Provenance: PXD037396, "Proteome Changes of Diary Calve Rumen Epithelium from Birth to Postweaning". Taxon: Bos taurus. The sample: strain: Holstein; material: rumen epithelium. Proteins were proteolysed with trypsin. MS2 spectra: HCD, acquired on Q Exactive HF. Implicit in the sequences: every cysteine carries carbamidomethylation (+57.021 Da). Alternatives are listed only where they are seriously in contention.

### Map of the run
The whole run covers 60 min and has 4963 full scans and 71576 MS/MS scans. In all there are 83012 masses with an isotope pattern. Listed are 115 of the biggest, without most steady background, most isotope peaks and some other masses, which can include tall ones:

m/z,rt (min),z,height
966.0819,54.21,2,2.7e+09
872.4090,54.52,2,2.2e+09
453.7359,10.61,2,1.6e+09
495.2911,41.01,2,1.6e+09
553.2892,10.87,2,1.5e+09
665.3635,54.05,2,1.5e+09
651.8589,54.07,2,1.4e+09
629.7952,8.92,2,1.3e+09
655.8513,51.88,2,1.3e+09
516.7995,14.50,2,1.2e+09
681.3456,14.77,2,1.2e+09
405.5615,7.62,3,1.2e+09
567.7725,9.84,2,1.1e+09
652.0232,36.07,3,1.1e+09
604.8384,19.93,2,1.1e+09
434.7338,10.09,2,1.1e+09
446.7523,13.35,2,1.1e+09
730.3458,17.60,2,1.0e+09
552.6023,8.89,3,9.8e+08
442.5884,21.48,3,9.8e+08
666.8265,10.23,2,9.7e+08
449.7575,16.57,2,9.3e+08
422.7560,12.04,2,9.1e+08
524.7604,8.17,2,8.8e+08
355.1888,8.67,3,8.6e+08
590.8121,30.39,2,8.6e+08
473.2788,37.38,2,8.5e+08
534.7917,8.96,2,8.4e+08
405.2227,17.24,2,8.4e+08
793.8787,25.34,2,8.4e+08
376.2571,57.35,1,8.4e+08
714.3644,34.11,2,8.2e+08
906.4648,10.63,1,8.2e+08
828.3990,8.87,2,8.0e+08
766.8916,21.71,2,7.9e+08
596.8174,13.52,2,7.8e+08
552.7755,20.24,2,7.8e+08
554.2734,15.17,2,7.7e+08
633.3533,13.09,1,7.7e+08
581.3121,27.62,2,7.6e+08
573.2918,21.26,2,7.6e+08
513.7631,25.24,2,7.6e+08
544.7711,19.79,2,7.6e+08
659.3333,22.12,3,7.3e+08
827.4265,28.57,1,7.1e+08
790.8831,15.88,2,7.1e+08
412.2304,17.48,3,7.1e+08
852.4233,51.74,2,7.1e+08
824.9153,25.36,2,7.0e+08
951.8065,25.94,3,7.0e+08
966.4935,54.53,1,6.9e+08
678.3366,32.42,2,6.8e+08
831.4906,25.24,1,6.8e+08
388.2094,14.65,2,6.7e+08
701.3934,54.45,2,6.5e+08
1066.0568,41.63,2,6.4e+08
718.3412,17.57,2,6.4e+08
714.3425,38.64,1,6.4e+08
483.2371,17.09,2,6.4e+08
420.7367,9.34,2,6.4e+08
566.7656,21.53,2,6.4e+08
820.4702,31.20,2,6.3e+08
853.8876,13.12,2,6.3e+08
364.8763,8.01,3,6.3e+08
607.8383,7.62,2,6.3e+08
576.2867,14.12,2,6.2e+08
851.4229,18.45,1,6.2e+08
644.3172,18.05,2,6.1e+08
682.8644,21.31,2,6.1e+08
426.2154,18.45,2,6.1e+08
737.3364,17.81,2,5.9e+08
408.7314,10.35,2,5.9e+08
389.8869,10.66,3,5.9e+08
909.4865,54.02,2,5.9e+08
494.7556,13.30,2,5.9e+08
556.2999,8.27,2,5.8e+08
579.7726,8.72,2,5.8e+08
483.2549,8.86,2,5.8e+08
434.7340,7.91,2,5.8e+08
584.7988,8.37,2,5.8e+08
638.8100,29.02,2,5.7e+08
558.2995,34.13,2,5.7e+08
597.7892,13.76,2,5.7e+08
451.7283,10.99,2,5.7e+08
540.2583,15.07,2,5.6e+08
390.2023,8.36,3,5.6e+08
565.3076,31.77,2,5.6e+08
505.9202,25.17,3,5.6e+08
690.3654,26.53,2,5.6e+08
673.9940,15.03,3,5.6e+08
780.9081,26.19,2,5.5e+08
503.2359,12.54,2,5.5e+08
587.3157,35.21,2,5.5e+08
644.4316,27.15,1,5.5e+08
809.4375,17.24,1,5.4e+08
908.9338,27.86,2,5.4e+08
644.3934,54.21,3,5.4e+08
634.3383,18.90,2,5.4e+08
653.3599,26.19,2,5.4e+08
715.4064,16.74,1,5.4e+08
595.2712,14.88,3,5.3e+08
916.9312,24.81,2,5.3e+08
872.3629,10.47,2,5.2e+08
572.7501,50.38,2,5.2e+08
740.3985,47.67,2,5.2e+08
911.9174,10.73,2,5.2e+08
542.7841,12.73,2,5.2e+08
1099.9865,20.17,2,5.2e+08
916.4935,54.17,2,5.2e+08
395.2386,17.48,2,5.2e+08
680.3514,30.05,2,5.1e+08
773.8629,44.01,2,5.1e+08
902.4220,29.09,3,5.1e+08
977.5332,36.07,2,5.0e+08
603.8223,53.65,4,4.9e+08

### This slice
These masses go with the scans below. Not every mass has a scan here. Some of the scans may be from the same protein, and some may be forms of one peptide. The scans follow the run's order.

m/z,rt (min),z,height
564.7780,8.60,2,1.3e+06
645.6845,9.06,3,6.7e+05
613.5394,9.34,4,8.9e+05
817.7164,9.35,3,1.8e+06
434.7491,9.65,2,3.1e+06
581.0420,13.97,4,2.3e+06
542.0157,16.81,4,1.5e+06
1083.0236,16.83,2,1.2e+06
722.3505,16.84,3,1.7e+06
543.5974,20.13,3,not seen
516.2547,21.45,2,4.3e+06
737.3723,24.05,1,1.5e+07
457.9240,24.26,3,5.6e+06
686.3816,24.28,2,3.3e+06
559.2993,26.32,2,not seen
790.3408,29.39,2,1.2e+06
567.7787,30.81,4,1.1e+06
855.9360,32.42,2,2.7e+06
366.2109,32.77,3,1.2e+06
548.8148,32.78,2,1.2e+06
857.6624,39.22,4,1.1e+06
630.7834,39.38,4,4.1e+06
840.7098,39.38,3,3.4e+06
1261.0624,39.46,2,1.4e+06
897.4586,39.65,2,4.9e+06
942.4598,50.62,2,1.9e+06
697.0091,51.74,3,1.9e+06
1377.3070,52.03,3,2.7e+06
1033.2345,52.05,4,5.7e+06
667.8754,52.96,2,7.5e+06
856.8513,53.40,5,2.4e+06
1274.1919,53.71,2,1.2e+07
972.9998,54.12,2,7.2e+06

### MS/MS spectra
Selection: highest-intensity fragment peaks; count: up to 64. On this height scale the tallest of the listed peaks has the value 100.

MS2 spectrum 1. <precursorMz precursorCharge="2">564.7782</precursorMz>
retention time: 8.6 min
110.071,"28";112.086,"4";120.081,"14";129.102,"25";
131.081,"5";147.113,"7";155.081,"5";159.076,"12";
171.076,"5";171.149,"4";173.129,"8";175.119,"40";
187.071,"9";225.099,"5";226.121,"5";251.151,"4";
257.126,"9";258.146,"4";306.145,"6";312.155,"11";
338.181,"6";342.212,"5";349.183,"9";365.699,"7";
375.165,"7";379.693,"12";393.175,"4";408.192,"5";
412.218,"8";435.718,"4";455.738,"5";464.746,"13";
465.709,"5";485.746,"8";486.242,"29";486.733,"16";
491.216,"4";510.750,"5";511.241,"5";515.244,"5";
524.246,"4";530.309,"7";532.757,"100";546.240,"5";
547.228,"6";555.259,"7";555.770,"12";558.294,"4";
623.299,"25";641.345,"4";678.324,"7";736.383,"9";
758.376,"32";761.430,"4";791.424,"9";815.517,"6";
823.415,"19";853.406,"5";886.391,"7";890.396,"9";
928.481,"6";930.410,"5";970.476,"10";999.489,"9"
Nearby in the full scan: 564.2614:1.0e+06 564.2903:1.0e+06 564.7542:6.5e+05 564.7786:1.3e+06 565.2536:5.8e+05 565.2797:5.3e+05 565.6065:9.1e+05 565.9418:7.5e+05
Ions assigned:
y1+ +R: 175.119
y3+ +SS: 349.183
y4+ +H: 486.242
y5+ +H: 623.299
y5++: 312.155
y6+ +I: 736.383
y7+ +S: 823.415
y7++: 412.218
y8+ +F: 970.476
y8++: 485.746
b2+ +SA: 159.076
b3+ +F: 306.145
b4+ +S: 393.175
b4-H2O+: 375.165
a2+: 131.081
precursor-H2O++: 555.770
SIH internal: 338.181
imm. H: 110.071
imm. R-NH3: 112.086
imm. F: 120.081
Proposed peptides:
1. SAFSIHHSSR, high
Source protein: Sad1 and UNC84 domain containing 1 (SUN1, A0AAA9TPL0)

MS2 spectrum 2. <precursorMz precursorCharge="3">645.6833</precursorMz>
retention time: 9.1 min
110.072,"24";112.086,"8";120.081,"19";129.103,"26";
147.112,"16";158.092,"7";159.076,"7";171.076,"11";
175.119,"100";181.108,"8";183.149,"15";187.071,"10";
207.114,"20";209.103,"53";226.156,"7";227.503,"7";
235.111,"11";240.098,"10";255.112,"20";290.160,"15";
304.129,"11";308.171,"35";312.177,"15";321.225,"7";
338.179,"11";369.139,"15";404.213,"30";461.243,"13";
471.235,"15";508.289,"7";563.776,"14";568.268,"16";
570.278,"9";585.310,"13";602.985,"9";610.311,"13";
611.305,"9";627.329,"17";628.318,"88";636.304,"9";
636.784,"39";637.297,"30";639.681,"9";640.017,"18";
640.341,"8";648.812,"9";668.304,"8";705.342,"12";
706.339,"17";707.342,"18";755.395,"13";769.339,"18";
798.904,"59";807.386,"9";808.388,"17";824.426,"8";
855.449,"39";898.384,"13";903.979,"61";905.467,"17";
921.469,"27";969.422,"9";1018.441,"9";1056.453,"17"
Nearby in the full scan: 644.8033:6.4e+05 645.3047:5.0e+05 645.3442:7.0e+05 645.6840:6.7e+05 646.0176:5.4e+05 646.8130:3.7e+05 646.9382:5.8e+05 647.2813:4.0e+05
Ions assigned:
y1+ +R: 175.119
y2+ +H: 312.177
y3++ +T: 207.114
y14++: 755.395
y15++ +S: 798.904
y16++ +L: 855.449
y17++ +P: 903.979
y17+++: 602.985
b2+ +KP: 226.156
y1-NH3+: 158.092
b3-H2O+: 321.225
precursor-H2O+++: 639.681
precursor-NH3+++: 640.017
imm. H: 110.072
imm. R-NH3: 112.086
Proposed peptides:
1. KPLSSSSAAPQ[+0.9840]RPITTHR, medium
Source protein: Microtubule-associated protein RP/EB family member 1 (MAPRE1, Q3ZBD9), if the peptide is right

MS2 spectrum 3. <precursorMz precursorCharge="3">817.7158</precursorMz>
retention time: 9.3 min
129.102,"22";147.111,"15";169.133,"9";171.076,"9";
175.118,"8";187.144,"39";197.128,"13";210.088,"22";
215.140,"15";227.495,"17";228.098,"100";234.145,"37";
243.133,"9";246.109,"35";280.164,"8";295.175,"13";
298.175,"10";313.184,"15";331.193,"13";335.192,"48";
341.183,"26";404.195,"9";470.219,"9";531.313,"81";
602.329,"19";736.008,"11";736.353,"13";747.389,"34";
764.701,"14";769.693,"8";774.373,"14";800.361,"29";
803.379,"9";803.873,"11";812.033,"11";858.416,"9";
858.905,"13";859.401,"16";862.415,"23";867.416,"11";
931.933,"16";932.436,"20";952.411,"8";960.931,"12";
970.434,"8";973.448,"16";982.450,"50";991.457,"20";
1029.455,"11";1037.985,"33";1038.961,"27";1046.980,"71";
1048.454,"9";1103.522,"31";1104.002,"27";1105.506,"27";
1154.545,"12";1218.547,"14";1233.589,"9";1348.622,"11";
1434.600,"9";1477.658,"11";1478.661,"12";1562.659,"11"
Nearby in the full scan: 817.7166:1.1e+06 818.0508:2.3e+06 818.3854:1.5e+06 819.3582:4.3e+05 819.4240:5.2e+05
Ions assigned:
y1+ +K: 147.111
y2+ +S: 234.145
y3+ +T: 335.192
y5+ +PV: 531.313
y7+ +SE: 747.389
y8+ +D: 862.415
y9+ +E: 991.457
y10+ +N: 1105.506
y11+ +K: 1233.589
y12+ +D: 1348.622
y13+ +E: 1477.658
y14++ +K: 803.379
y15++ +Q: 867.416
y16++ +E: 931.933
y17++ +T: 982.450
y18++ +E: 1046.980
b3+ +GST: 246.109
b10+: 1103.522
b11+ +D: 1218.547
y1-H2O+: 129.102
y9-H2O+: 973.448
y15-H2O++: 858.416
y15-NH3++: 858.905
y18-H2O++: 1037.985
b3-H2O+: 228.098
b4-H2O+: 341.183
b5-H2O+: 470.219
b17-NH3++: 952.411
precursor-NH3+++: 812.033
PV-CO internal: 169.133
TI-CO internal: 187.144
PV internal: 197.128
TI internal: 215.140
IE internal: 243.133
PVT-H2O internal: 280.164
PVT internal: 298.175
y14++ isotope: 803.873
y15-NH3++ isotope: 859.401
y16++ isotope: 932.436
y13+ isotope: 1478.661
Proposed peptides:
1. GSTIETEQKEDKNEDSEPVTSK, high
Source protein: Protein enabled homolog (ENAH, F1N214)

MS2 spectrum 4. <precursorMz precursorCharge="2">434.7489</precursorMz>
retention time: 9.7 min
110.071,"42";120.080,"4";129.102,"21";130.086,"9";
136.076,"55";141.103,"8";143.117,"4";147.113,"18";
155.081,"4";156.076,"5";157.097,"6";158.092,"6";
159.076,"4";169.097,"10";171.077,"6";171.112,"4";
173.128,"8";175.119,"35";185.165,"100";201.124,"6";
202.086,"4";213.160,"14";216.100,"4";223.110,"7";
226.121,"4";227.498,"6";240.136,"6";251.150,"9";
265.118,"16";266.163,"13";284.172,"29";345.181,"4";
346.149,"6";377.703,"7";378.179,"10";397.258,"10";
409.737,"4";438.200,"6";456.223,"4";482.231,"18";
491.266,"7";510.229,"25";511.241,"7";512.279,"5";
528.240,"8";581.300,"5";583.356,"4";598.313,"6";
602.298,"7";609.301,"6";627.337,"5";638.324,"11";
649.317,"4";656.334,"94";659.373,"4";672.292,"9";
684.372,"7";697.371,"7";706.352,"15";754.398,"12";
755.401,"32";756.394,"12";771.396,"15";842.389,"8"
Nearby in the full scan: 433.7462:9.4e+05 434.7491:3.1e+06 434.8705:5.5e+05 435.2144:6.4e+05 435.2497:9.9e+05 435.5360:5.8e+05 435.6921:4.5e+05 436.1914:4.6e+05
Ions assigned:
y1+ +K: 147.113
y2+ +H: 284.172
y3+ +L: 397.258
y4+ +D: 512.279
y6+ +GS: 656.334
y7+ +V: 755.401
b2+ +LV: 213.160
y1-H2O+: 129.102
y1-NH3+: 130.086
y2-H2O+: 266.163
y5-H2O+: 581.300
y6-H2O+: 638.324
a2+: 185.165
VG internal: 157.097
LH internal: 251.150
imm. H: 110.071
Proposed peptides:
1. LVGSDLHK, high
Source protein: EMILIN-1 (EMILIN1, E1BLS8)

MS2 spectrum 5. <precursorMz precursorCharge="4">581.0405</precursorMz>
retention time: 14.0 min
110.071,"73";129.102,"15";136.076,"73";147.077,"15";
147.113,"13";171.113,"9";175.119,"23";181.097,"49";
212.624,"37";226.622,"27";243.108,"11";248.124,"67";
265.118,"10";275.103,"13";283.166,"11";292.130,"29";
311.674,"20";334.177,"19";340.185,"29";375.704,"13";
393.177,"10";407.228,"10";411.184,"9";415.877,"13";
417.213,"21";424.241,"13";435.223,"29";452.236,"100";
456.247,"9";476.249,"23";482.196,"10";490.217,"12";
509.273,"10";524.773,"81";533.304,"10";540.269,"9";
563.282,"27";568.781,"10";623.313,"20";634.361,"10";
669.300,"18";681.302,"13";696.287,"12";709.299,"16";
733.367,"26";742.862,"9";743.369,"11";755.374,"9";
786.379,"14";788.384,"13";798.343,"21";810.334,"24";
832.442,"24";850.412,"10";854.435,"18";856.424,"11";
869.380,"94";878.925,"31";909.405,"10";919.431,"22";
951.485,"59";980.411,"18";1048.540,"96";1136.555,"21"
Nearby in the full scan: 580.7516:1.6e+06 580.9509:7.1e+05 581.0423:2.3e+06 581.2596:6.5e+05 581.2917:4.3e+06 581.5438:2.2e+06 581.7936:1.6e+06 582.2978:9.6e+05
Ions assigned:
y1+ +R: 175.119
y5+: 533.304
y8+ +GYT: 854.435
y9+ +P: 951.485
y9++: 476.249
y10+ +P: 1048.540
y10++: 524.773
y15++: 742.862
y16++ +S: 786.379
y18++ +GA: 850.412
y19++ +G: 878.925
b4+: 452.236
b4++: 226.622
b5++ +L: 283.166
b6++ +G: 311.674
b7++ +G: 340.185
b8++ +A: 375.704
b12++: 540.269
b13+ +G: 1136.555
b13++: 568.781
b8-NH3+: 733.367
a4+: 424.241
LG internal: 171.113
GQG internal: 243.108
YT internal: 265.118
imm. H: 110.071
imm. Y: 136.076
y15++ isotope: 743.369
Proposed peptides:
1. RGTHLGGASGQGGHPPGYTSLASR, high
Source protein: EMILIN-1 (EMILIN1, E1BLS8)
Another precursor seems to contribute: YQAECSQFK (2+), giving y1+ 147.113, b2+ 292.130, y4+ 509.273, y5+ 669.300, y6+ 798.343, y7+ 869.380

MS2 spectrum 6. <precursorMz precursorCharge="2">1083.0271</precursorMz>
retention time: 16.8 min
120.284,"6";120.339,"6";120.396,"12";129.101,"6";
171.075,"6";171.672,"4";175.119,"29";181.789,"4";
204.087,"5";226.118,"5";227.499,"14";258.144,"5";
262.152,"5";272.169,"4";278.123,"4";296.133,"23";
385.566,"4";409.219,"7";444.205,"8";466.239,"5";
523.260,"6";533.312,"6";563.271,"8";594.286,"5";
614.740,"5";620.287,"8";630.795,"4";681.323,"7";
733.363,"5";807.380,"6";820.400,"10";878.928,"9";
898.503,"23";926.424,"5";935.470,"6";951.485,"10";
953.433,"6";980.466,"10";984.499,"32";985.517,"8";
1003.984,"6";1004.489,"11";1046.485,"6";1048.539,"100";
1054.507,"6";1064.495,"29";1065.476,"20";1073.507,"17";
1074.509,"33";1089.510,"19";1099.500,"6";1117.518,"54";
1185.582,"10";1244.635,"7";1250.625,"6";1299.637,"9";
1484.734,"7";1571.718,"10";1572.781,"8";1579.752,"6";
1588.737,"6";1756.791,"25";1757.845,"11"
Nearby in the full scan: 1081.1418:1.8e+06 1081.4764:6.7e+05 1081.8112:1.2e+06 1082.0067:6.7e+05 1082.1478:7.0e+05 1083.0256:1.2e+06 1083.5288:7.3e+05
Compared with scan 5, this peptide measures about 156.09 Da lighter. Shared peaks include that scan's y1+, y5+, y9+, y10+ and y19++. Shifted by that mass: scan 5's b13+ to 980.466 (b12+ here).
Ions assigned:
y1+ +R: 175.119
y2+ +S: 262.152
y5+ +SLA: 533.312
y9+: 951.485
y10+ +P: 1048.539
y11+ +H: 1185.582
y13+ +GG: 1299.637
y15+ +GQ: 1484.734
y19++: 878.928
y20++ +L: 935.470
y21++ +H: 1003.984
y22++ +T: 1054.507
b3+ +GTH: 296.133
b4+ +L: 409.219
b5+ +G: 466.239
b6+ +G: 523.260
b8+ +AS: 681.323
b12+: 980.466
b13+ +H: 1117.518
b3-H2O+: 278.123
b13-H2O+: 1099.500
a13+: 1089.510
precursor-NH3++: 1074.509
y21++ isotope: 1004.489
Proposed peptides:
1. GTHLGGASGQGGHPPGYTSLASR, high
Source protein: EMILIN-1 (EMILIN1, E1BLS8)

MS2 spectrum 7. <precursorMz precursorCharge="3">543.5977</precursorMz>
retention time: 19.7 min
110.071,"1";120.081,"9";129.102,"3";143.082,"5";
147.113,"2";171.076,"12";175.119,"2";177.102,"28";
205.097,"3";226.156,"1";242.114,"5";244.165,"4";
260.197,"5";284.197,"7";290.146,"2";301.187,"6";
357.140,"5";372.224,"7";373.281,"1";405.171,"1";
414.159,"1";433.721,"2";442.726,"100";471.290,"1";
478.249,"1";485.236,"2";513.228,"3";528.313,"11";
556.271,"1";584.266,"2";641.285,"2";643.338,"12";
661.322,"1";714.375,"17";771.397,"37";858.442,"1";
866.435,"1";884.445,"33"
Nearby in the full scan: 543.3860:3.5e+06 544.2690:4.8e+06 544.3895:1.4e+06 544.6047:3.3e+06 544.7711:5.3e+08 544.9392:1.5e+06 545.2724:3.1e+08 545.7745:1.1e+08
Ions assigned:
y1+ +R: 175.119
y7+: 661.322
b12-NH3++: 584.266
imm. H: 110.071
imm. F: 120.081
Proposed peptides:
1. GAHAAFQADVSEAGAAR, low
2. GALAGSSMPADADLAGPK, very low
Different peptides fit this precursor.
Source protein: (3R)-3-hydroxyacyl-CoA dehydrogenase (HSD17B8, A0AAF6DLJ3), if the peptide is right

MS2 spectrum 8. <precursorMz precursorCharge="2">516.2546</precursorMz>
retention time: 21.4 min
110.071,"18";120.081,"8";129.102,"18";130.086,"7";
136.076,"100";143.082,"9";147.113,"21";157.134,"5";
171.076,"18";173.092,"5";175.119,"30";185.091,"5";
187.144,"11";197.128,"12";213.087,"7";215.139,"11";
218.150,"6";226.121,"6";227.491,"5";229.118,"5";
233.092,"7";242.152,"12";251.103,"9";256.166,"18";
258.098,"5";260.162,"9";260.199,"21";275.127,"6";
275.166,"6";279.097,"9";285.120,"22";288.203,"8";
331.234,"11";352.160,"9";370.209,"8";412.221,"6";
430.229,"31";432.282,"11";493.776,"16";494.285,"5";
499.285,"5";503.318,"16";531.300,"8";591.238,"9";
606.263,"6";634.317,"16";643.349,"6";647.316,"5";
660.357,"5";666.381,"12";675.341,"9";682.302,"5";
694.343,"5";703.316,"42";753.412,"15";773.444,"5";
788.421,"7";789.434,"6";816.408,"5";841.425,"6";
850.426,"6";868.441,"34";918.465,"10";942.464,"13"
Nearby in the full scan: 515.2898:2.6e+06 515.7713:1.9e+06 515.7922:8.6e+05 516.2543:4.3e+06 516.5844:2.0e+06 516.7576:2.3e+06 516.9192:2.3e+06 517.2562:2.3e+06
Ions assigned:
y1+ +K: 147.113
y2+ +L: 260.199
y3+ +A: 331.234
y4+ +T: 432.282
y5+ +A: 503.318
y6+ +Y: 666.381
y7+ +S: 753.412
y8+ +N[+0.9840]: 868.441
b2+ +YN[+0.9840]: 279.097
y1-H2O+: 129.102
y1-NH3+: 130.086
y8-H2O+: 850.426
a2+: 251.103
imm. Y: 136.076
Proposed peptides:
1. YN[+0.9840]SYATALK, high
Source protein: Carbonic anhydrase 3 (CA3, Q3SZX4)

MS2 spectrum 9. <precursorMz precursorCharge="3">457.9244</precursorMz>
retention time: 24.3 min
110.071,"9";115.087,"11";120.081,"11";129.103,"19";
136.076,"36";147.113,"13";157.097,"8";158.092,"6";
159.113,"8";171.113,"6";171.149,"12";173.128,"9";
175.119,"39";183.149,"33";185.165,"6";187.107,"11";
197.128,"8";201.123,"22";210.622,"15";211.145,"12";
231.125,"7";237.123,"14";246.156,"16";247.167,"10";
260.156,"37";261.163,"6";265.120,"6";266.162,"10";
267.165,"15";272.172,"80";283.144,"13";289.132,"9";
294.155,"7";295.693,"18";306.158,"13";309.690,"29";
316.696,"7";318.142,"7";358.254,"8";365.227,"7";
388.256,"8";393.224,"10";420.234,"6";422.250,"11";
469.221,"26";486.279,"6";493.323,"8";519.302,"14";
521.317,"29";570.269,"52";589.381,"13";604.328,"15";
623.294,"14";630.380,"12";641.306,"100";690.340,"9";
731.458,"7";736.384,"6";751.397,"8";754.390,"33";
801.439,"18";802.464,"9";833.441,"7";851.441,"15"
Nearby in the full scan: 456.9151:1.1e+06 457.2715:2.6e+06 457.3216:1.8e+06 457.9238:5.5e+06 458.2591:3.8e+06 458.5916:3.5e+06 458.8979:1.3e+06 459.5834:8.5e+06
Ions assigned:
y1+ +R: 175.119
y2+ +M: 306.158
y3+ +Y: 469.221
y4+ +T: 570.269
y5+ +A: 641.306
y6+ +L: 754.390
y7+ +P: 851.441
b2+ +KH: 266.162
b4+ +GV: 422.250
b5+ +V: 521.317
b5++: 261.163
b6++ +P: 309.690
b7+ +L: 731.458
y1-NH3+: 158.092
y2-NH3+: 289.132
y5-H2O+: 623.294
y6-H2O+: 736.384
a5+: 493.323
GV-CO internal: 129.103
GV internal: 157.097
PL-CO internal: 183.149
VP internal: 197.128
PL internal: 211.145
TY-CO internal: 237.123
TY internal: 265.120
HGV internal: 294.155
HGVV internal: 393.224
imm. H: 110.071
imm. Y: 136.076
Proposed peptides:
1. KHGVVPLATYMR, high
Source protein: Large ribosomal subunit protein eL21 (RPL21, Q861S4)

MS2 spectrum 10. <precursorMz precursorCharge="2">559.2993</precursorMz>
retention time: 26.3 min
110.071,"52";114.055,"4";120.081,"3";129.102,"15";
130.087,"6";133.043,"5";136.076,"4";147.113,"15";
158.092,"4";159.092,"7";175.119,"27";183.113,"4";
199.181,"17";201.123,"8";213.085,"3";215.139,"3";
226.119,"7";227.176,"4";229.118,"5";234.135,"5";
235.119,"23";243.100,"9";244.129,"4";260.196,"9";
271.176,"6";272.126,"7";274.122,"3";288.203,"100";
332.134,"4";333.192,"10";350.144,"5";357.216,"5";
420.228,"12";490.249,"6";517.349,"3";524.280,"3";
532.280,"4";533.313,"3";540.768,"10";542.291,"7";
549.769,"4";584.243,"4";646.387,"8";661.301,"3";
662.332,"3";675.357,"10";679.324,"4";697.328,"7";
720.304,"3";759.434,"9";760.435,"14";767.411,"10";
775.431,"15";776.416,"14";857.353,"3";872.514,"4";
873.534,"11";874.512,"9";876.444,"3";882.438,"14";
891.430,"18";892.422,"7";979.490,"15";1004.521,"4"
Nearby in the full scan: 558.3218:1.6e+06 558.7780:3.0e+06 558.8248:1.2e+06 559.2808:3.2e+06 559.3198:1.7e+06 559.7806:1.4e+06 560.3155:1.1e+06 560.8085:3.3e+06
Ions assigned:
y1+ +R: 175.119
y5+: 675.357
y6+ +T: 776.416
y7+ +D: 891.430
y8+ +I: 1004.521
b2+ +II: 227.176
y1-NH3+: 158.092
a2+: 199.181
imm. F: 120.081
Proposed peptides:
1. IIDTPQFQR, medium
Source protein: Deoxynucleoside triphosphate triphosphohydrolase SAMHD1 (SAMHD1, Q0VCA5), if the peptide is right

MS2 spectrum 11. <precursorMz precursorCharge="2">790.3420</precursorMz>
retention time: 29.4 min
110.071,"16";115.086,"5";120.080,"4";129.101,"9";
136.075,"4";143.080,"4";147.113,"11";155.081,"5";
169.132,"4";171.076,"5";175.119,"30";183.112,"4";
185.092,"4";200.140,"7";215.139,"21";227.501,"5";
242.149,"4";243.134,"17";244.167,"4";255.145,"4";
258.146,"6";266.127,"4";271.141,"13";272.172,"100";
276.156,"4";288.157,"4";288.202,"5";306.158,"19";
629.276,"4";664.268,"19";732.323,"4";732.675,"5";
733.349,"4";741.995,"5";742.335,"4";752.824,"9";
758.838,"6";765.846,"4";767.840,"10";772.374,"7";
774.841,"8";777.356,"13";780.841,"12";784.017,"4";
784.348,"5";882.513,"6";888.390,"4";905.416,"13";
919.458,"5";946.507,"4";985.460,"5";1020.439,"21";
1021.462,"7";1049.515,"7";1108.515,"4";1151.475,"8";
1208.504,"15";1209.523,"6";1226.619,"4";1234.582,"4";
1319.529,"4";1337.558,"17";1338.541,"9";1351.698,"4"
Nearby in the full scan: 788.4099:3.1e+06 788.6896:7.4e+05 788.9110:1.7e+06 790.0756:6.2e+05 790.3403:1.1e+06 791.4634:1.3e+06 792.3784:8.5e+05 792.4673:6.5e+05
Ions assigned:
y1+ +R: 175.119
y2+ +M: 306.158
y5+ +NED: 664.268
y6+ +I: 777.356
y7+ +Q: 905.416
y8+ +D: 1020.439
y9+ +M: 1151.475
y10+ +G: 1208.504
y11+ +E: 1337.558
b2+ +IE: 243.134
y7-NH3+: 888.390
y11-H2O+: 1319.529
a2+: 215.139
Proposed peptides:
1. IEEGMDQINEDMR, high
Source protein: Synaptosomal-associated protein (SNAP23, A0ABZ3NNG4)

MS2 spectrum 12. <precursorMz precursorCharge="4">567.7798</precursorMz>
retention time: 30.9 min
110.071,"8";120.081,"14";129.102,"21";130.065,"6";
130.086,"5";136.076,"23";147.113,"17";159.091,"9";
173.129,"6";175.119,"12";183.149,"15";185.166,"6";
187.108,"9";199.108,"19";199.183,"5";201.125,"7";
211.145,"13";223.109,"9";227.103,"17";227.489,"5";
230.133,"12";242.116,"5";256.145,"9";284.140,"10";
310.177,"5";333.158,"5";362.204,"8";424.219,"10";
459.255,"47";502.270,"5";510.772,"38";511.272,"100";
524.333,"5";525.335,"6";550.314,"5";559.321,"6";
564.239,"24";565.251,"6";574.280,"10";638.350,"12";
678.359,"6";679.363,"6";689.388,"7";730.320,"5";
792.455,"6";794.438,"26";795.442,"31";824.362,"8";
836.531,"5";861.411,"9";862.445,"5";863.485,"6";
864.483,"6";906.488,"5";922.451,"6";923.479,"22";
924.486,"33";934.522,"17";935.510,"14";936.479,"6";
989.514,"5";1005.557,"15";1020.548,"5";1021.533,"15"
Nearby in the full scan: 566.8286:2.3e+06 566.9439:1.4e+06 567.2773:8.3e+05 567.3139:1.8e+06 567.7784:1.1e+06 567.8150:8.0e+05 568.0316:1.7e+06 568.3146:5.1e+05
Ions assigned:
y1+ +K: 147.113
y4+ +GSA: 362.204
y5+ +P: 459.255
y5++: 230.133
y6+ +D: 574.280
y8+ +SY: 824.362
b5+: 564.239
b8+ +PSL: 861.411
b9+ +K: 989.514
y1-H2O+: 129.102
y1-NH3+: 130.086
y2-NH3+: 201.125
b7-H2O+: 730.320
imm. H: 110.071
imm. Y: 136.076
imm. W: 159.091
Proposed peptides:
1. EIS[-18.0106]HDPSLKPWTASYDPGSAK, very low
2. EISHD[-18.0106]PSLKPWTASYDPGSAK, very low
3. E[-18.0106]ISHDPSLKPWTASYDPGSAK, very low
4. EISHDPS[-18.0106]LKPWTASYDPGSAK, very low
Positional isomers that this scan does not fully resolve.
Source protein: Carbonic anhydrase 3 (CA3, Q3SZX4), if the peptide is right

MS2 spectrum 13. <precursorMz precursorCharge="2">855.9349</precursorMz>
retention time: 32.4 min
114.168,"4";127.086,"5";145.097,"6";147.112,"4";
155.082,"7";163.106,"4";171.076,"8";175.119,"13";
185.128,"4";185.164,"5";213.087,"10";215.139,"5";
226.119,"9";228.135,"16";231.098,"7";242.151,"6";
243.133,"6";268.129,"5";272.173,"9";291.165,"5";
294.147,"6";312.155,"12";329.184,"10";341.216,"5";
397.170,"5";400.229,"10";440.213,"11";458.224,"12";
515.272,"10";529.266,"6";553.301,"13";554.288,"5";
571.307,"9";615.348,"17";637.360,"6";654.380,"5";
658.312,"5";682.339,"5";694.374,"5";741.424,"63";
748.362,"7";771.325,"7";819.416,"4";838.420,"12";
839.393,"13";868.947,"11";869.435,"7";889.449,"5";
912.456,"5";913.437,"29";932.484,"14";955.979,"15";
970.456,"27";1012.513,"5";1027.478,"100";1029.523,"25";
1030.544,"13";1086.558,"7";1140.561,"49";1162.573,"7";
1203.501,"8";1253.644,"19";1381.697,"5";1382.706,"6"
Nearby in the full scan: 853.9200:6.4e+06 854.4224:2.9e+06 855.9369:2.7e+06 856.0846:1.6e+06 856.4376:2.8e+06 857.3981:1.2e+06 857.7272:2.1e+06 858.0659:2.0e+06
Ions assigned:
y1+ +R: 175.119
y2+ +P: 272.173
y4+ +GA: 400.229
y5+ +E: 529.266
y6+ +E: 658.312
y9+ +PGT: 913.437
y10+ +G: 970.456
y11+ +G: 1027.478
y12+ +L: 1140.561
y13+ +L: 1253.644
y14+ +Q: 1381.697
b2+ +ET: 231.098
b4+ +VQ: 458.224
b5+ +L: 571.307
b2-H2O+: 213.087
b3-H2O+: 312.155
b4-H2O+: 440.213
b5-H2O+: 553.301
b5-NH3+: 554.288
GP-CO internal: 127.086
GP internal: 155.082
GAP internal: 226.119
VQ internal: 228.135
QL internal: 242.151
TVQ internal: 329.184
VQL internal: 341.216
y14+ isotope: 1382.706
Proposed peptides:
1. ETVQLLGGPGTEEGAPR, high
Source protein: (3R)-3-hydroxyacyl-CoA dehydrogenase (HSD17B8, A0AAF6DLJ3)

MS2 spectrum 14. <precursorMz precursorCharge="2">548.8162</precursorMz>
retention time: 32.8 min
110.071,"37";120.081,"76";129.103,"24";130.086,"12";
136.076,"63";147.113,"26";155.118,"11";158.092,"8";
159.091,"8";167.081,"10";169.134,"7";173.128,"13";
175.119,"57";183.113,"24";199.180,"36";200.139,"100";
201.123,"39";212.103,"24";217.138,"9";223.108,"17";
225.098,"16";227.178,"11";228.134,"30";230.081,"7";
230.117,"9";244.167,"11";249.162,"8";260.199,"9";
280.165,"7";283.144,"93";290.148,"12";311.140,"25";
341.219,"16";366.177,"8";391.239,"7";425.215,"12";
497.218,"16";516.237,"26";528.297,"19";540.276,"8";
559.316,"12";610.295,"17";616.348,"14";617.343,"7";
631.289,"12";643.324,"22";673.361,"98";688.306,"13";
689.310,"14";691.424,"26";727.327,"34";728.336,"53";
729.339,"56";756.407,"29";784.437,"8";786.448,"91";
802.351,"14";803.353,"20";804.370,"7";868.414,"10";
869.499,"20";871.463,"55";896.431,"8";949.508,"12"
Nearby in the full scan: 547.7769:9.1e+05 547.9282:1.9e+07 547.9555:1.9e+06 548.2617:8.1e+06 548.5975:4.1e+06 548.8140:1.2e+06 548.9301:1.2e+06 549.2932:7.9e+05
Ions assigned:
y1+ +K: 147.113
y2+ +I: 260.199
y3+ +M: 391.239
y4+ +H: 528.297
y5+ +N[+0.9840]: 643.324
y6+ +L: 756.407
y7+ +L: 869.499
b2+ +NL: 228.134
b3+ +L: 341.219
y1-H2O+: 129.103
y1-NH3+: 130.086
a2+: 200.139
LN[+0.9840]H internal: 366.177
LN[+0.9840]HM internal: 497.218
imm. H: 110.071
Proposed peptides:
1. NLLLN[+0.9840]HMIK, fairly high
Source protein: Transforming growth factor-beta-induced protein ig-h3 (TGFBI, P55906)

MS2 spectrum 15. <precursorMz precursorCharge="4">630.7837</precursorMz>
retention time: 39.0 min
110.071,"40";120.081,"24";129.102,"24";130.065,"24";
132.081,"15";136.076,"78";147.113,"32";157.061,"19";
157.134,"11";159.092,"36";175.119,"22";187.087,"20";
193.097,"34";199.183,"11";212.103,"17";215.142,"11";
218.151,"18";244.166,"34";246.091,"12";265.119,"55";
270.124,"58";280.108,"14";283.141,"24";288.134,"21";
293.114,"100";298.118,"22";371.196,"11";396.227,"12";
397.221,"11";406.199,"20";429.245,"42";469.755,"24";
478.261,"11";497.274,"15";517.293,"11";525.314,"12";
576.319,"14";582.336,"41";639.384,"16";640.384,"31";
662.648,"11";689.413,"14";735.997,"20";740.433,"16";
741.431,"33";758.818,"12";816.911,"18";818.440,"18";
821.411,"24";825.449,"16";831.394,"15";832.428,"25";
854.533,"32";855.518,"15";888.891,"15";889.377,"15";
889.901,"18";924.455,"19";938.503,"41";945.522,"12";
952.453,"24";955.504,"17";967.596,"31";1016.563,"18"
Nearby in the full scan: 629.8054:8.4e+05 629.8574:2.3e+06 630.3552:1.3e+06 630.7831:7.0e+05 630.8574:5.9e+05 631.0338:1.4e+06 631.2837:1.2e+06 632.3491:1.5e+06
Ions assigned:
y1+ +K: 147.113
y2+ +A: 218.151
y4+ +PN: 429.245
y5+ +F: 576.319
y7+ +EL: 818.440
y8+ +H: 955.504
y8++: 478.261
y14++: 831.394
y1-H2O+: 129.102
b2-H2O+: 298.118
a2+: 288.134
PNA internal: 283.141
imm. H: 110.071
imm. F: 120.081
imm. Y: 136.076
imm. W: 159.092
Proposed peptides:
1. EWGYADHNGPDHWHELFPNAK, fairly high
Source protein: Carbonic anhydrase 3 (CA3, Q3SZX4)

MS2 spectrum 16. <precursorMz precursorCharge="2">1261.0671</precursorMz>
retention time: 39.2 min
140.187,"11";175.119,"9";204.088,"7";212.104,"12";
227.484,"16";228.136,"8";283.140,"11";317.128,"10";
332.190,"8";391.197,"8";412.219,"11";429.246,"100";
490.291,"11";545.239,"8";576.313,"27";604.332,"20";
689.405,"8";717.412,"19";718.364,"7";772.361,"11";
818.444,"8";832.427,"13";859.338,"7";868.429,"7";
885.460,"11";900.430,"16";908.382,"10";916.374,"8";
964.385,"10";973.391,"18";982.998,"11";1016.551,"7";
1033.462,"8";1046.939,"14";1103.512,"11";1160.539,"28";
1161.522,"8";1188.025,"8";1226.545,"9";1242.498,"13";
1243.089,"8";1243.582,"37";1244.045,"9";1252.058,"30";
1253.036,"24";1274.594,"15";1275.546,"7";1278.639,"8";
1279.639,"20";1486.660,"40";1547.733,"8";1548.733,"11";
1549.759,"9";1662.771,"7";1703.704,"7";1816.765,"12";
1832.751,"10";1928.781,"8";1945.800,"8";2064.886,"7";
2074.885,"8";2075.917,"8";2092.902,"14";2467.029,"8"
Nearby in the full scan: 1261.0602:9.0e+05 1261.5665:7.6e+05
Compared with scan 15, the neutral mass is about 1.01 Da heavier. The peaks in common include scan 15's y4+, y5+ and y7+.
Ions assigned:
y3+ +NAK: 332.190
y4+ +P: 429.246
y5+ +F: 576.313
y6+ +L: 689.405
y7+ +E: 818.444
y10+ +HWH: 1278.639
y13+ +GPD: 1547.733
y14+ +N[+0.9840]: 1662.771
y15++ +H: 900.430
y19++: 1103.512
b7+: 859.338
b16+: 1945.800
b16++: 973.391
b17++ +F: 1046.939
y4-NH3+: 412.219
y20-NH3++: 1188.025
b16-NH3+: 1928.781
b16-H2O++: 964.385
b17-H2O+: 2074.885
precursor-H2O++: 1252.058
PNA internal: 283.140
y13+ isotope: 1548.733
Proposed peptides:
1. EWGYADHN[+0.9840]GPDHWHELFPNAK, fairly high
Source protein: Carbonic anhydrase 3 (CA3, Q3SZX4)

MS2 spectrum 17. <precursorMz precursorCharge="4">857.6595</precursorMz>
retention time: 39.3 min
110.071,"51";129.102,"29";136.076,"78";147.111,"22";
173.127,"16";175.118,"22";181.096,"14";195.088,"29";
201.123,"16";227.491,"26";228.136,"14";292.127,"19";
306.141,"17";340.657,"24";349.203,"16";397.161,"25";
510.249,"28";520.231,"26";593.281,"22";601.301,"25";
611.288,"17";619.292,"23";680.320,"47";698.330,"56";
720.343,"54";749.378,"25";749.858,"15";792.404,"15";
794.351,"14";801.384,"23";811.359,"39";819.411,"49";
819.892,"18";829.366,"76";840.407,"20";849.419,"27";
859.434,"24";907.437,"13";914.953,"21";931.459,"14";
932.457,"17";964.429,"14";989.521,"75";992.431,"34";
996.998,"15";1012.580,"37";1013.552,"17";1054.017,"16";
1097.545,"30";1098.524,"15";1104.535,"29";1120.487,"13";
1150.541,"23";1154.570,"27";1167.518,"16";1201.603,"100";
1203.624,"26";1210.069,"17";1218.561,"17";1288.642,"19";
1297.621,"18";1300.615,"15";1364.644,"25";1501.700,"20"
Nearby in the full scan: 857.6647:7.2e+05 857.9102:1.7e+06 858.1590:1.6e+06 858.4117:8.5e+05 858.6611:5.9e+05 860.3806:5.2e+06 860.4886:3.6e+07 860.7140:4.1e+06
Ions assigned:
y1+ +R: 175.118
y4+ +NCA: 520.231
y5+ +V: 619.292
y6+ +T: 720.343
y7+ +V: 819.411
y9+ +GI: 989.521
y10+ +N[+0.9840]: 1104.535
y11+ +P: 1201.603
y11++: 601.301
y12+ +Y: 1364.644
y13+ +H: 1501.700
y14++ +H: 819.892
y17++ +IQI: 996.998
y18++ +N: 1054.017
y19++ +S: 1097.545
y20++ +N: 1154.570
b2+ +HG: 195.088
b4+ +MA: 397.161
b5+ +L: 510.249
b6+ +T: 611.288
b7+ +S: 698.330
b8+ +M: 829.366
b9+ +Y: 992.431
b10+ +Q: 1120.487
y16-H2O++: 931.459
y21-NH3++: 1210.069
b6-H2O+: 593.281
b7-H2O+: 680.320
b7-H2O++: 340.657
b8-H2O+: 811.359
a9+: 964.429
VT-CO internal: 173.127
VT internal: 201.123
YQ internal: 292.127
imm. H: 110.071
imm. Y: 136.076
Proposed peptides:
1. HGMALTSMYQNSNIQIHHYPN[+0.9840]GIVTVNCAR, high
Source protein: Transforming growth factor-beta-induced protein ig-h3 (TGFBI, P55906)

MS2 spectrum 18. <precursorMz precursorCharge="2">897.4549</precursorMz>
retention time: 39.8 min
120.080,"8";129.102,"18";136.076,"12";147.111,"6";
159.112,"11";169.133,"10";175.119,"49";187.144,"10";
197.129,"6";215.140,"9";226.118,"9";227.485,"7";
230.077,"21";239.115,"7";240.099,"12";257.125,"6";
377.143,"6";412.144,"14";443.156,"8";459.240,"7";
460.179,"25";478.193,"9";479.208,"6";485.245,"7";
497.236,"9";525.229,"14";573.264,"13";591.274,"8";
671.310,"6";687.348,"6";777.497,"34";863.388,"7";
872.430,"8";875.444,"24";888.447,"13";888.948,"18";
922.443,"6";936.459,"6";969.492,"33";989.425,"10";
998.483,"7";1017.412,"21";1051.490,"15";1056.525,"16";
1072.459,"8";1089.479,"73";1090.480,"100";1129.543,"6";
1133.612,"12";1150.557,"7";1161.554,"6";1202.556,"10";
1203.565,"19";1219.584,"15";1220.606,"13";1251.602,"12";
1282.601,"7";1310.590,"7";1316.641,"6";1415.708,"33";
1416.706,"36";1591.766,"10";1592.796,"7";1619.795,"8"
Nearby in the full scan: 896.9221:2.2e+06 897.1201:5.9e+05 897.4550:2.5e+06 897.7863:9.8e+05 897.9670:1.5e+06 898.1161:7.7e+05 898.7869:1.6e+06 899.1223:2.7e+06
Ions assigned:
y1+ +R: 175.119
y7+: 777.497
y13+: 1416.706
b2+ +TL: 215.140
b9+: 1017.412
b12+ +PPV: 1310.590
b15+ +PLV: 1619.795
b2-H2O+: 197.129
a2+: 187.144
precursor-H2O++: 888.447
precursor-NH3++: 888.948
imm. Y: 136.076
Proposed peptides:
1. TLYSSAENEPPVPLVR + a sodium ion in place of a proton (+21.982 Da) (site open), low
Source protein: Carbonic anhydrase 3 (CA3, Q3SZX4), if the peptide is right

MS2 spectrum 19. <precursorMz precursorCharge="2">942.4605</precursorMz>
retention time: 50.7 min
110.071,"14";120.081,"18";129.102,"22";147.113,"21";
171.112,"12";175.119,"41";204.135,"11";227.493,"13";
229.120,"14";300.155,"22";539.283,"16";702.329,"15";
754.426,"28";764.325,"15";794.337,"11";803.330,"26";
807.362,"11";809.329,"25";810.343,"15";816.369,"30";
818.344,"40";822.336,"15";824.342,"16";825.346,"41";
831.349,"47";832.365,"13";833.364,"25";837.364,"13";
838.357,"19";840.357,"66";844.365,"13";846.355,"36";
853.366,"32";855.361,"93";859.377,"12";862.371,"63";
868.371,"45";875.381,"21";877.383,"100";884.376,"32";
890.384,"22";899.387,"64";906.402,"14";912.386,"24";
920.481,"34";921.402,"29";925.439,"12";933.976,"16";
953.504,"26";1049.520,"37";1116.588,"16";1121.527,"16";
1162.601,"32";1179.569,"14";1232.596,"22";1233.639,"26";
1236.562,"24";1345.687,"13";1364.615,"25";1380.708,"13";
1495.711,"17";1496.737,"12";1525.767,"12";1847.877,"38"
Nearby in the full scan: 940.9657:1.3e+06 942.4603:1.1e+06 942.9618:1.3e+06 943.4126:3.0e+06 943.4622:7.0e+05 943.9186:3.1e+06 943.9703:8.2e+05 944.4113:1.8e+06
Ions assigned:
y1+ +R: 175.119
y10+: 920.481
y11+ +E: 1049.520
y12+ +L: 1162.601
y13+ +A: 1233.639
y14+ +F: 1380.708
imm. F: 120.081
Proposed peptides:
1. TGMVDFALESGGGSVLSTR, fairly high
Source protein: Sad1 and UNC84 domain containing 1 (SUN1, A0AAA9TPL0)

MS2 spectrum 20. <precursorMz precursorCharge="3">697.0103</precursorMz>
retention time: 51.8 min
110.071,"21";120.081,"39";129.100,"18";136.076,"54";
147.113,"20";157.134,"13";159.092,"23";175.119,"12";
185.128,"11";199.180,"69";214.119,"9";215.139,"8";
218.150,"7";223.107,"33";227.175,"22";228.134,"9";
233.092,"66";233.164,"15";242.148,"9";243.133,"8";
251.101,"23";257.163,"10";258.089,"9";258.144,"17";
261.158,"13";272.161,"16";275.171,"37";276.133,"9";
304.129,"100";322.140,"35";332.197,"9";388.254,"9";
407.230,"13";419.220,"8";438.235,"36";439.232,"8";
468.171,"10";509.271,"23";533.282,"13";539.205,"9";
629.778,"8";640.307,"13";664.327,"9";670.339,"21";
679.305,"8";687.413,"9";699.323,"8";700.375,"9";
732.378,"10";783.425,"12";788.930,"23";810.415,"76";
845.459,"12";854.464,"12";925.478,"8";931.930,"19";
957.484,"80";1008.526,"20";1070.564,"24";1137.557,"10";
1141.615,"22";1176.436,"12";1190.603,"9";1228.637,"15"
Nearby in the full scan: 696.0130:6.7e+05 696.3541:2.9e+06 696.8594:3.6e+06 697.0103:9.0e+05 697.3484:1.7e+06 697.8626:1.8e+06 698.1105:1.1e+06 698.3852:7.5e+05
Ions assigned:
y1+ +K: 147.113
y2+ +Q: 275.171
y3+ +L: 388.254
y5+ +WL: 687.413
y10+: 1190.603
y11++ +H: 664.327
y16++: 931.930
b2+ +LI: 227.175
y2-H2O+: 257.163
y2-NH3+: 258.144
a2+: 199.180
imm. H: 110.071
imm. F: 120.081
imm. W: 159.092
Proposed peptides:
1. LIFSGDEHDSSVDWLLQK, fairly high
Source protein: Sad1 and UNC84 domain containing 1 (SUN1, A0AAA9TPL0)
Another precursor seems to contribute: YSALFLGMAYGAK (2+), giving y2+ 218.150, b2+ 251.101, b3+ 322.140, y4+ 438.235, y5+ 509.271, y6+ 640.307, y8+ 810.415, y9+ 957.484, y10+ 1070.564, y12+ 1228.637

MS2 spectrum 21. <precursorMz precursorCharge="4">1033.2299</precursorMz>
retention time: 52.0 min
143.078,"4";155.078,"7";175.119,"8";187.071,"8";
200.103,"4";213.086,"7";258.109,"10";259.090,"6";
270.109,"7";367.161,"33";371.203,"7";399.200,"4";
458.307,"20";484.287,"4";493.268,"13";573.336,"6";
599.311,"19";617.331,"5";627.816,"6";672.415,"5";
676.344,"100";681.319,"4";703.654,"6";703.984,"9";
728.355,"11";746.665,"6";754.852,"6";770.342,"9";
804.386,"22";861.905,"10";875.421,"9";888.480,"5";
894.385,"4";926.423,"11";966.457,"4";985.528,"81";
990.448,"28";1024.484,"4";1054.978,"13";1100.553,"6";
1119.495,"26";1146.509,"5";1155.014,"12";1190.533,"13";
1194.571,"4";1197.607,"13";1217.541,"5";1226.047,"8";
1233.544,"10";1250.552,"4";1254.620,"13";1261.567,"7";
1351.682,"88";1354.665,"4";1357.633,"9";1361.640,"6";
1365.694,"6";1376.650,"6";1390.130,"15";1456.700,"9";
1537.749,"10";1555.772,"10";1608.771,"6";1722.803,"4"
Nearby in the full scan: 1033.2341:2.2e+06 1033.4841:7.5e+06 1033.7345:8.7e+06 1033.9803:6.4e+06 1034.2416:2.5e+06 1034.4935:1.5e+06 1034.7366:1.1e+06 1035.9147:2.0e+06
Ions assigned:
y1+ +R: 175.119
y4+ +GLL: 458.307
y5+ +D: 573.336
y8+ +SEV: 888.480
y9+ +P: 985.528
y9++: 493.268
y10+ +D: 1100.553
y11+ +P: 1197.607
y12+ +G: 1254.620
y12++: 627.816
y13+ +P: 1351.682
y13++: 676.344
y15+ +GE: 1537.749
y16+ +A: 1608.771
y28+++: 966.457
b3+ +RVD: 371.203
b4+ +I: 484.287
b5+ +D: 599.311
b6+ +E: 728.355
b7+ +F: 875.421
b8+ +D: 990.448
b9+ +E: 1119.495
b10+ +N: 1233.544
b11+ +K: 1361.640
b11++: 681.319
b12++ +F: 754.852
b13++ +V: 804.386
b14+ +D: 1722.803
b14++: 861.905
b15++ +E: 926.423
b17++ +QE: 1054.978
b17+++: 703.654
b18+++ +E: 746.665
b19++ +A: 1155.014
b19+++: 770.342
b20++ +A: 1190.533
b21++ +A: 1226.047
b22++ +A: 1261.567
b25++ +AGE: 1390.130
b19-NH3++: 1146.509
b21-NH3++: 1217.541
GE internal: 187.071
AAG internal: 200.103
PD internal: 213.086
EQ internal: 258.109
EE internal: 259.090
GPD internal: 270.109
PGPD internal: 367.161
b17+++ isotope: 703.984
Proposed peptides:
1. RVDIDEFDENKFVDEQEEAAAAAGEPGPDPSEVDGLLR, high
Source protein: Actin-related protein 2/3 complex subunit 5-like protein (ARPC5L, Q5E963)

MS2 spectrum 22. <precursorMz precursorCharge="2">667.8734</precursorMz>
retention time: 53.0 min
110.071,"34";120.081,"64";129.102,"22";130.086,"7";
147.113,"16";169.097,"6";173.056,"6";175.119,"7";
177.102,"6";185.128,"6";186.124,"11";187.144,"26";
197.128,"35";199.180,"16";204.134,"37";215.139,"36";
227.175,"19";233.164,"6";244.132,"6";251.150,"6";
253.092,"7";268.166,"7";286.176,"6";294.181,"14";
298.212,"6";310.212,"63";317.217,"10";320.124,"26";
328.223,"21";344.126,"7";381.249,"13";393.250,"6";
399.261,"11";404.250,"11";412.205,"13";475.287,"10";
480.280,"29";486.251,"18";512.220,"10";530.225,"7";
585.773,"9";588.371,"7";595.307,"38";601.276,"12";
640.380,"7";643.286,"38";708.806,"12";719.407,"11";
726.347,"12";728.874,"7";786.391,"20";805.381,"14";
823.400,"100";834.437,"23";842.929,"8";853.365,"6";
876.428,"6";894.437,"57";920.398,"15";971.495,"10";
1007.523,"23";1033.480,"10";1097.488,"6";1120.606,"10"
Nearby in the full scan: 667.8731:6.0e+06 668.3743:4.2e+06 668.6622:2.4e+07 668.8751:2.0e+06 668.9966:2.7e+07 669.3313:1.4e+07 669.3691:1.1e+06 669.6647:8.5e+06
Ions assigned:
y1+ +K: 147.113
y2+ +F: 294.181
y3+ +V: 393.250
y4+ +S: 480.280
y5+ +N[+0.9840]: 595.307
y6+ +M: 726.347
y7+ +P: 823.400
y7++: 412.205
y8+ +A: 894.437
y9+ +L: 1007.523
y10+ +L: 1120.606
b2+ +LT: 215.139
b3+ +L: 328.223
y1-H2O+: 129.102
y1-NH3+: 130.086
y8-H2O+: 876.428
b2-H2O+: 197.128
b3-H2O+: 310.212
a2+: 187.144
AP internal: 169.097
LA internal: 185.128
LL-CO internal: 199.180
LL internal: 227.175
LLA internal: 298.212
PMN[+0.9840] internal: 344.126
TLLA internal: 399.261
PMN[+0.9840]SV internal: 530.225
imm. F: 120.081
Proposed peptides:
1. LTLLAPMN[+0.9840]SVFK, high
Source protein: Transforming growth factor-beta-induced protein ig-h3 (TGFBI, P55906)

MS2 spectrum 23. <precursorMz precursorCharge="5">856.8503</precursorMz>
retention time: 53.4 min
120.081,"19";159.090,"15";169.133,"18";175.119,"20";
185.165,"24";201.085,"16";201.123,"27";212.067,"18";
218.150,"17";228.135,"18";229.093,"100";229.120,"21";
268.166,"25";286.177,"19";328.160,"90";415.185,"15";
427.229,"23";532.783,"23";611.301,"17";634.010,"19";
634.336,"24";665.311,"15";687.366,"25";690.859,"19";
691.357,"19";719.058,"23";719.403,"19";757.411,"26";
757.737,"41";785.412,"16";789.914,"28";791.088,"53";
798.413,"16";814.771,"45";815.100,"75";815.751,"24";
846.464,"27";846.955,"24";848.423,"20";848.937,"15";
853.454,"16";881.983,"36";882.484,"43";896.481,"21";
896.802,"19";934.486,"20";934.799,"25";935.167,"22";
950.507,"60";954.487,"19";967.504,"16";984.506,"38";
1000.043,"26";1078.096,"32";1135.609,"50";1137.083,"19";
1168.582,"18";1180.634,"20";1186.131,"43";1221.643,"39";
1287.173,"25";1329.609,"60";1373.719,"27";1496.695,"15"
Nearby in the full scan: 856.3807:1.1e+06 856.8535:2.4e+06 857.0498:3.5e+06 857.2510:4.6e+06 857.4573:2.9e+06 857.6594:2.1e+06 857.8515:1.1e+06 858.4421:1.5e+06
Ions assigned:
y1+ +R: 175.119
y8+: 967.504
y9++ +P: 532.783
y14++: 789.914
y15++ +I: 846.464
y16++ +A: 881.983
y17++ +H: 950.507
y17+++: 634.010
y18++ +V: 1000.043
y20++ +GV: 1078.096
y20+++: 719.058
y21++ +N[+0.9840]: 1135.609
y21+++: 757.411
y22++ +T: 1186.131
y22+++: 791.088
y23++ +A: 1221.643
y23+++: 814.771
y24++ +M: 1287.173
y26+++ +DI: 934.486
b2+ +NN: 229.093
b3+ +V: 328.160
b4+ +V: 427.229
b9+: 984.506
b11+ +PV: 1180.634
b13++ +AE: 690.859
y3-NH3+: 415.185
b2-NH3+: 212.067
precursor-NH3^5: 853.454
IS internal: 201.123
EV internal: 229.120
PVA internal: 268.166
VVS internal: 286.177
PVAEVD internal: 611.301
b13++ isotope: 691.357
y23+++ isotope: 815.100
y16++ isotope: 882.484
Proposed peptides:
1. NNVVSVNKEPVAEVDIMATN[+0.9840]GVVHAISSVLQPPANRPQER, high
Source protein: Transforming growth factor-beta-induced protein ig-h3 (TGFBI, P55906)

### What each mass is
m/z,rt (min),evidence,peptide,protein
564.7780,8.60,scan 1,SAFSIHHSSR,SUN1
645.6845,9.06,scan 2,KPLSSSSAAPQ[+0.9840]RPITTHR (uncertain),"MAPRE1, if the peptide is right"
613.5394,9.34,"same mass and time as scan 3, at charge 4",GSTIETEQKEDKNEDSEPVTSK,ENAH
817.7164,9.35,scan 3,GSTIETEQKEDKNEDSEPVTSK,ENAH
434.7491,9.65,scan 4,LVGSDLHK,EMILIN1
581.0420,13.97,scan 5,RGTHLGGASGQGGHPPGYTSLASR,EMILIN1
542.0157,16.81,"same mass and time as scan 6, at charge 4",GTHLGGASGQGGHPPGYTSLASR,EMILIN1
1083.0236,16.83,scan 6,GTHLGGASGQGGHPPGYTSLASR,EMILIN1
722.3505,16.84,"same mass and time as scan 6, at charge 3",GTHLGGASGQGGHPPGYTSLASR,EMILIN1
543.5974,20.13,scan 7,GAHAAFQADVSEAGAAR (uncertain),"HSD17B8, if the peptide is right"
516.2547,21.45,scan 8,YN[+0.9840]SYATALK,CA3
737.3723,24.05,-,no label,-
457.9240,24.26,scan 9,KHGVVPLATYMR,RPL21
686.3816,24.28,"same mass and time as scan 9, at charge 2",KHGVVPLATYMR,RPL21
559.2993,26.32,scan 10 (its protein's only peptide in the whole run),IIDTPQFQR (uncertain),"SAMHD1, if the peptide is right (rests on one peptide)"
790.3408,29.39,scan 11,IEEGMDQINEDMR,SNAP23
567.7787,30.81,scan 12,EIS[-18.0106]HDPSLKPWTASYDPGSAK (only a guess),"CA3, if the peptide is right"
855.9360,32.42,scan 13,ETVQLLGGPGTEEGAPR,HSD17B8
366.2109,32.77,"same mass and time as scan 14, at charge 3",NLLLN[+0.9840]HMIK,TGFBI
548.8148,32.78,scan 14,NLLLN[+0.9840]HMIK,TGFBI
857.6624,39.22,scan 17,HGMALTSMYQNSNIQIHHYPN[+0.9840]GIVTVNCAR,TGFBI
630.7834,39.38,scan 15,EWGYADHNGPDHWHELFPNAK,CA3
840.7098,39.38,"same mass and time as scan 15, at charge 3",EWGYADHNGPDHWHELFPNAK,CA3
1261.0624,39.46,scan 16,EWGYADHN[+0.9840]GPDHWHELFPNAK,CA3
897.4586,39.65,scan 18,"TLYSSAENEPPVPLVR, carrying a sodium ion in place of a proton (+21.982 Da) at an undetermined site (only a guess)","CA3, if the peptide is right"
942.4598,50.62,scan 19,TGMVDFALESGGGSVLSTR,SUN1
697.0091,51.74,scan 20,LIFSGDEHDSSVDWLLQK,SUN1
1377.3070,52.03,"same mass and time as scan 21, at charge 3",RVDIDEFDENKFVDEQEEAAAAAGEPGPDPSEVDGLLR,ARPC5L
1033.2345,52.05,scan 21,RVDIDEFDENKFVDEQEEAAAAAGEPGPDPSEVDGLLR,ARPC5L
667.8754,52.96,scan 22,LTLLAPMN[+0.9840]SVFK,TGFBI
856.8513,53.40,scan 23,NNVVSVNKEPVAEVDIMATN[+0.9840]GVVHAISSVLQPPANRPQER,TGFBI
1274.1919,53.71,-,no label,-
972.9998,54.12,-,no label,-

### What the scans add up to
- Scans 1, 19 and 20: 3 peptides of Sad1 and UNC84 domain containing 1 (SUN1, A0AAA9TPL0). These scans cover residues 87-96, 635-652 and 727-745 of its 900 residues.
- Scans 4, 5 and 6: 3 peptides of EMILIN-1 (EMILIN1, E1BLS8). These scans cover residues 393-416 and 523-530 of its 1026 residues.
- Scans 8, 15 and 16: 2 peptides of Carbonic anhydrase 3 (CA3, Q3SZX4). These scans cover residues 4-24 and 127-135 of its 260 residues. Scans 12 and 18 may belong here too.
- Scans 14, 17, 22 and 23: 4 peptides of Transforming growth factor-beta-induced protein ig-h3 (TGFBI, P55906). These scans cover residues 187-216, 410-421, 433-441 and 603-642 of its 683 residues.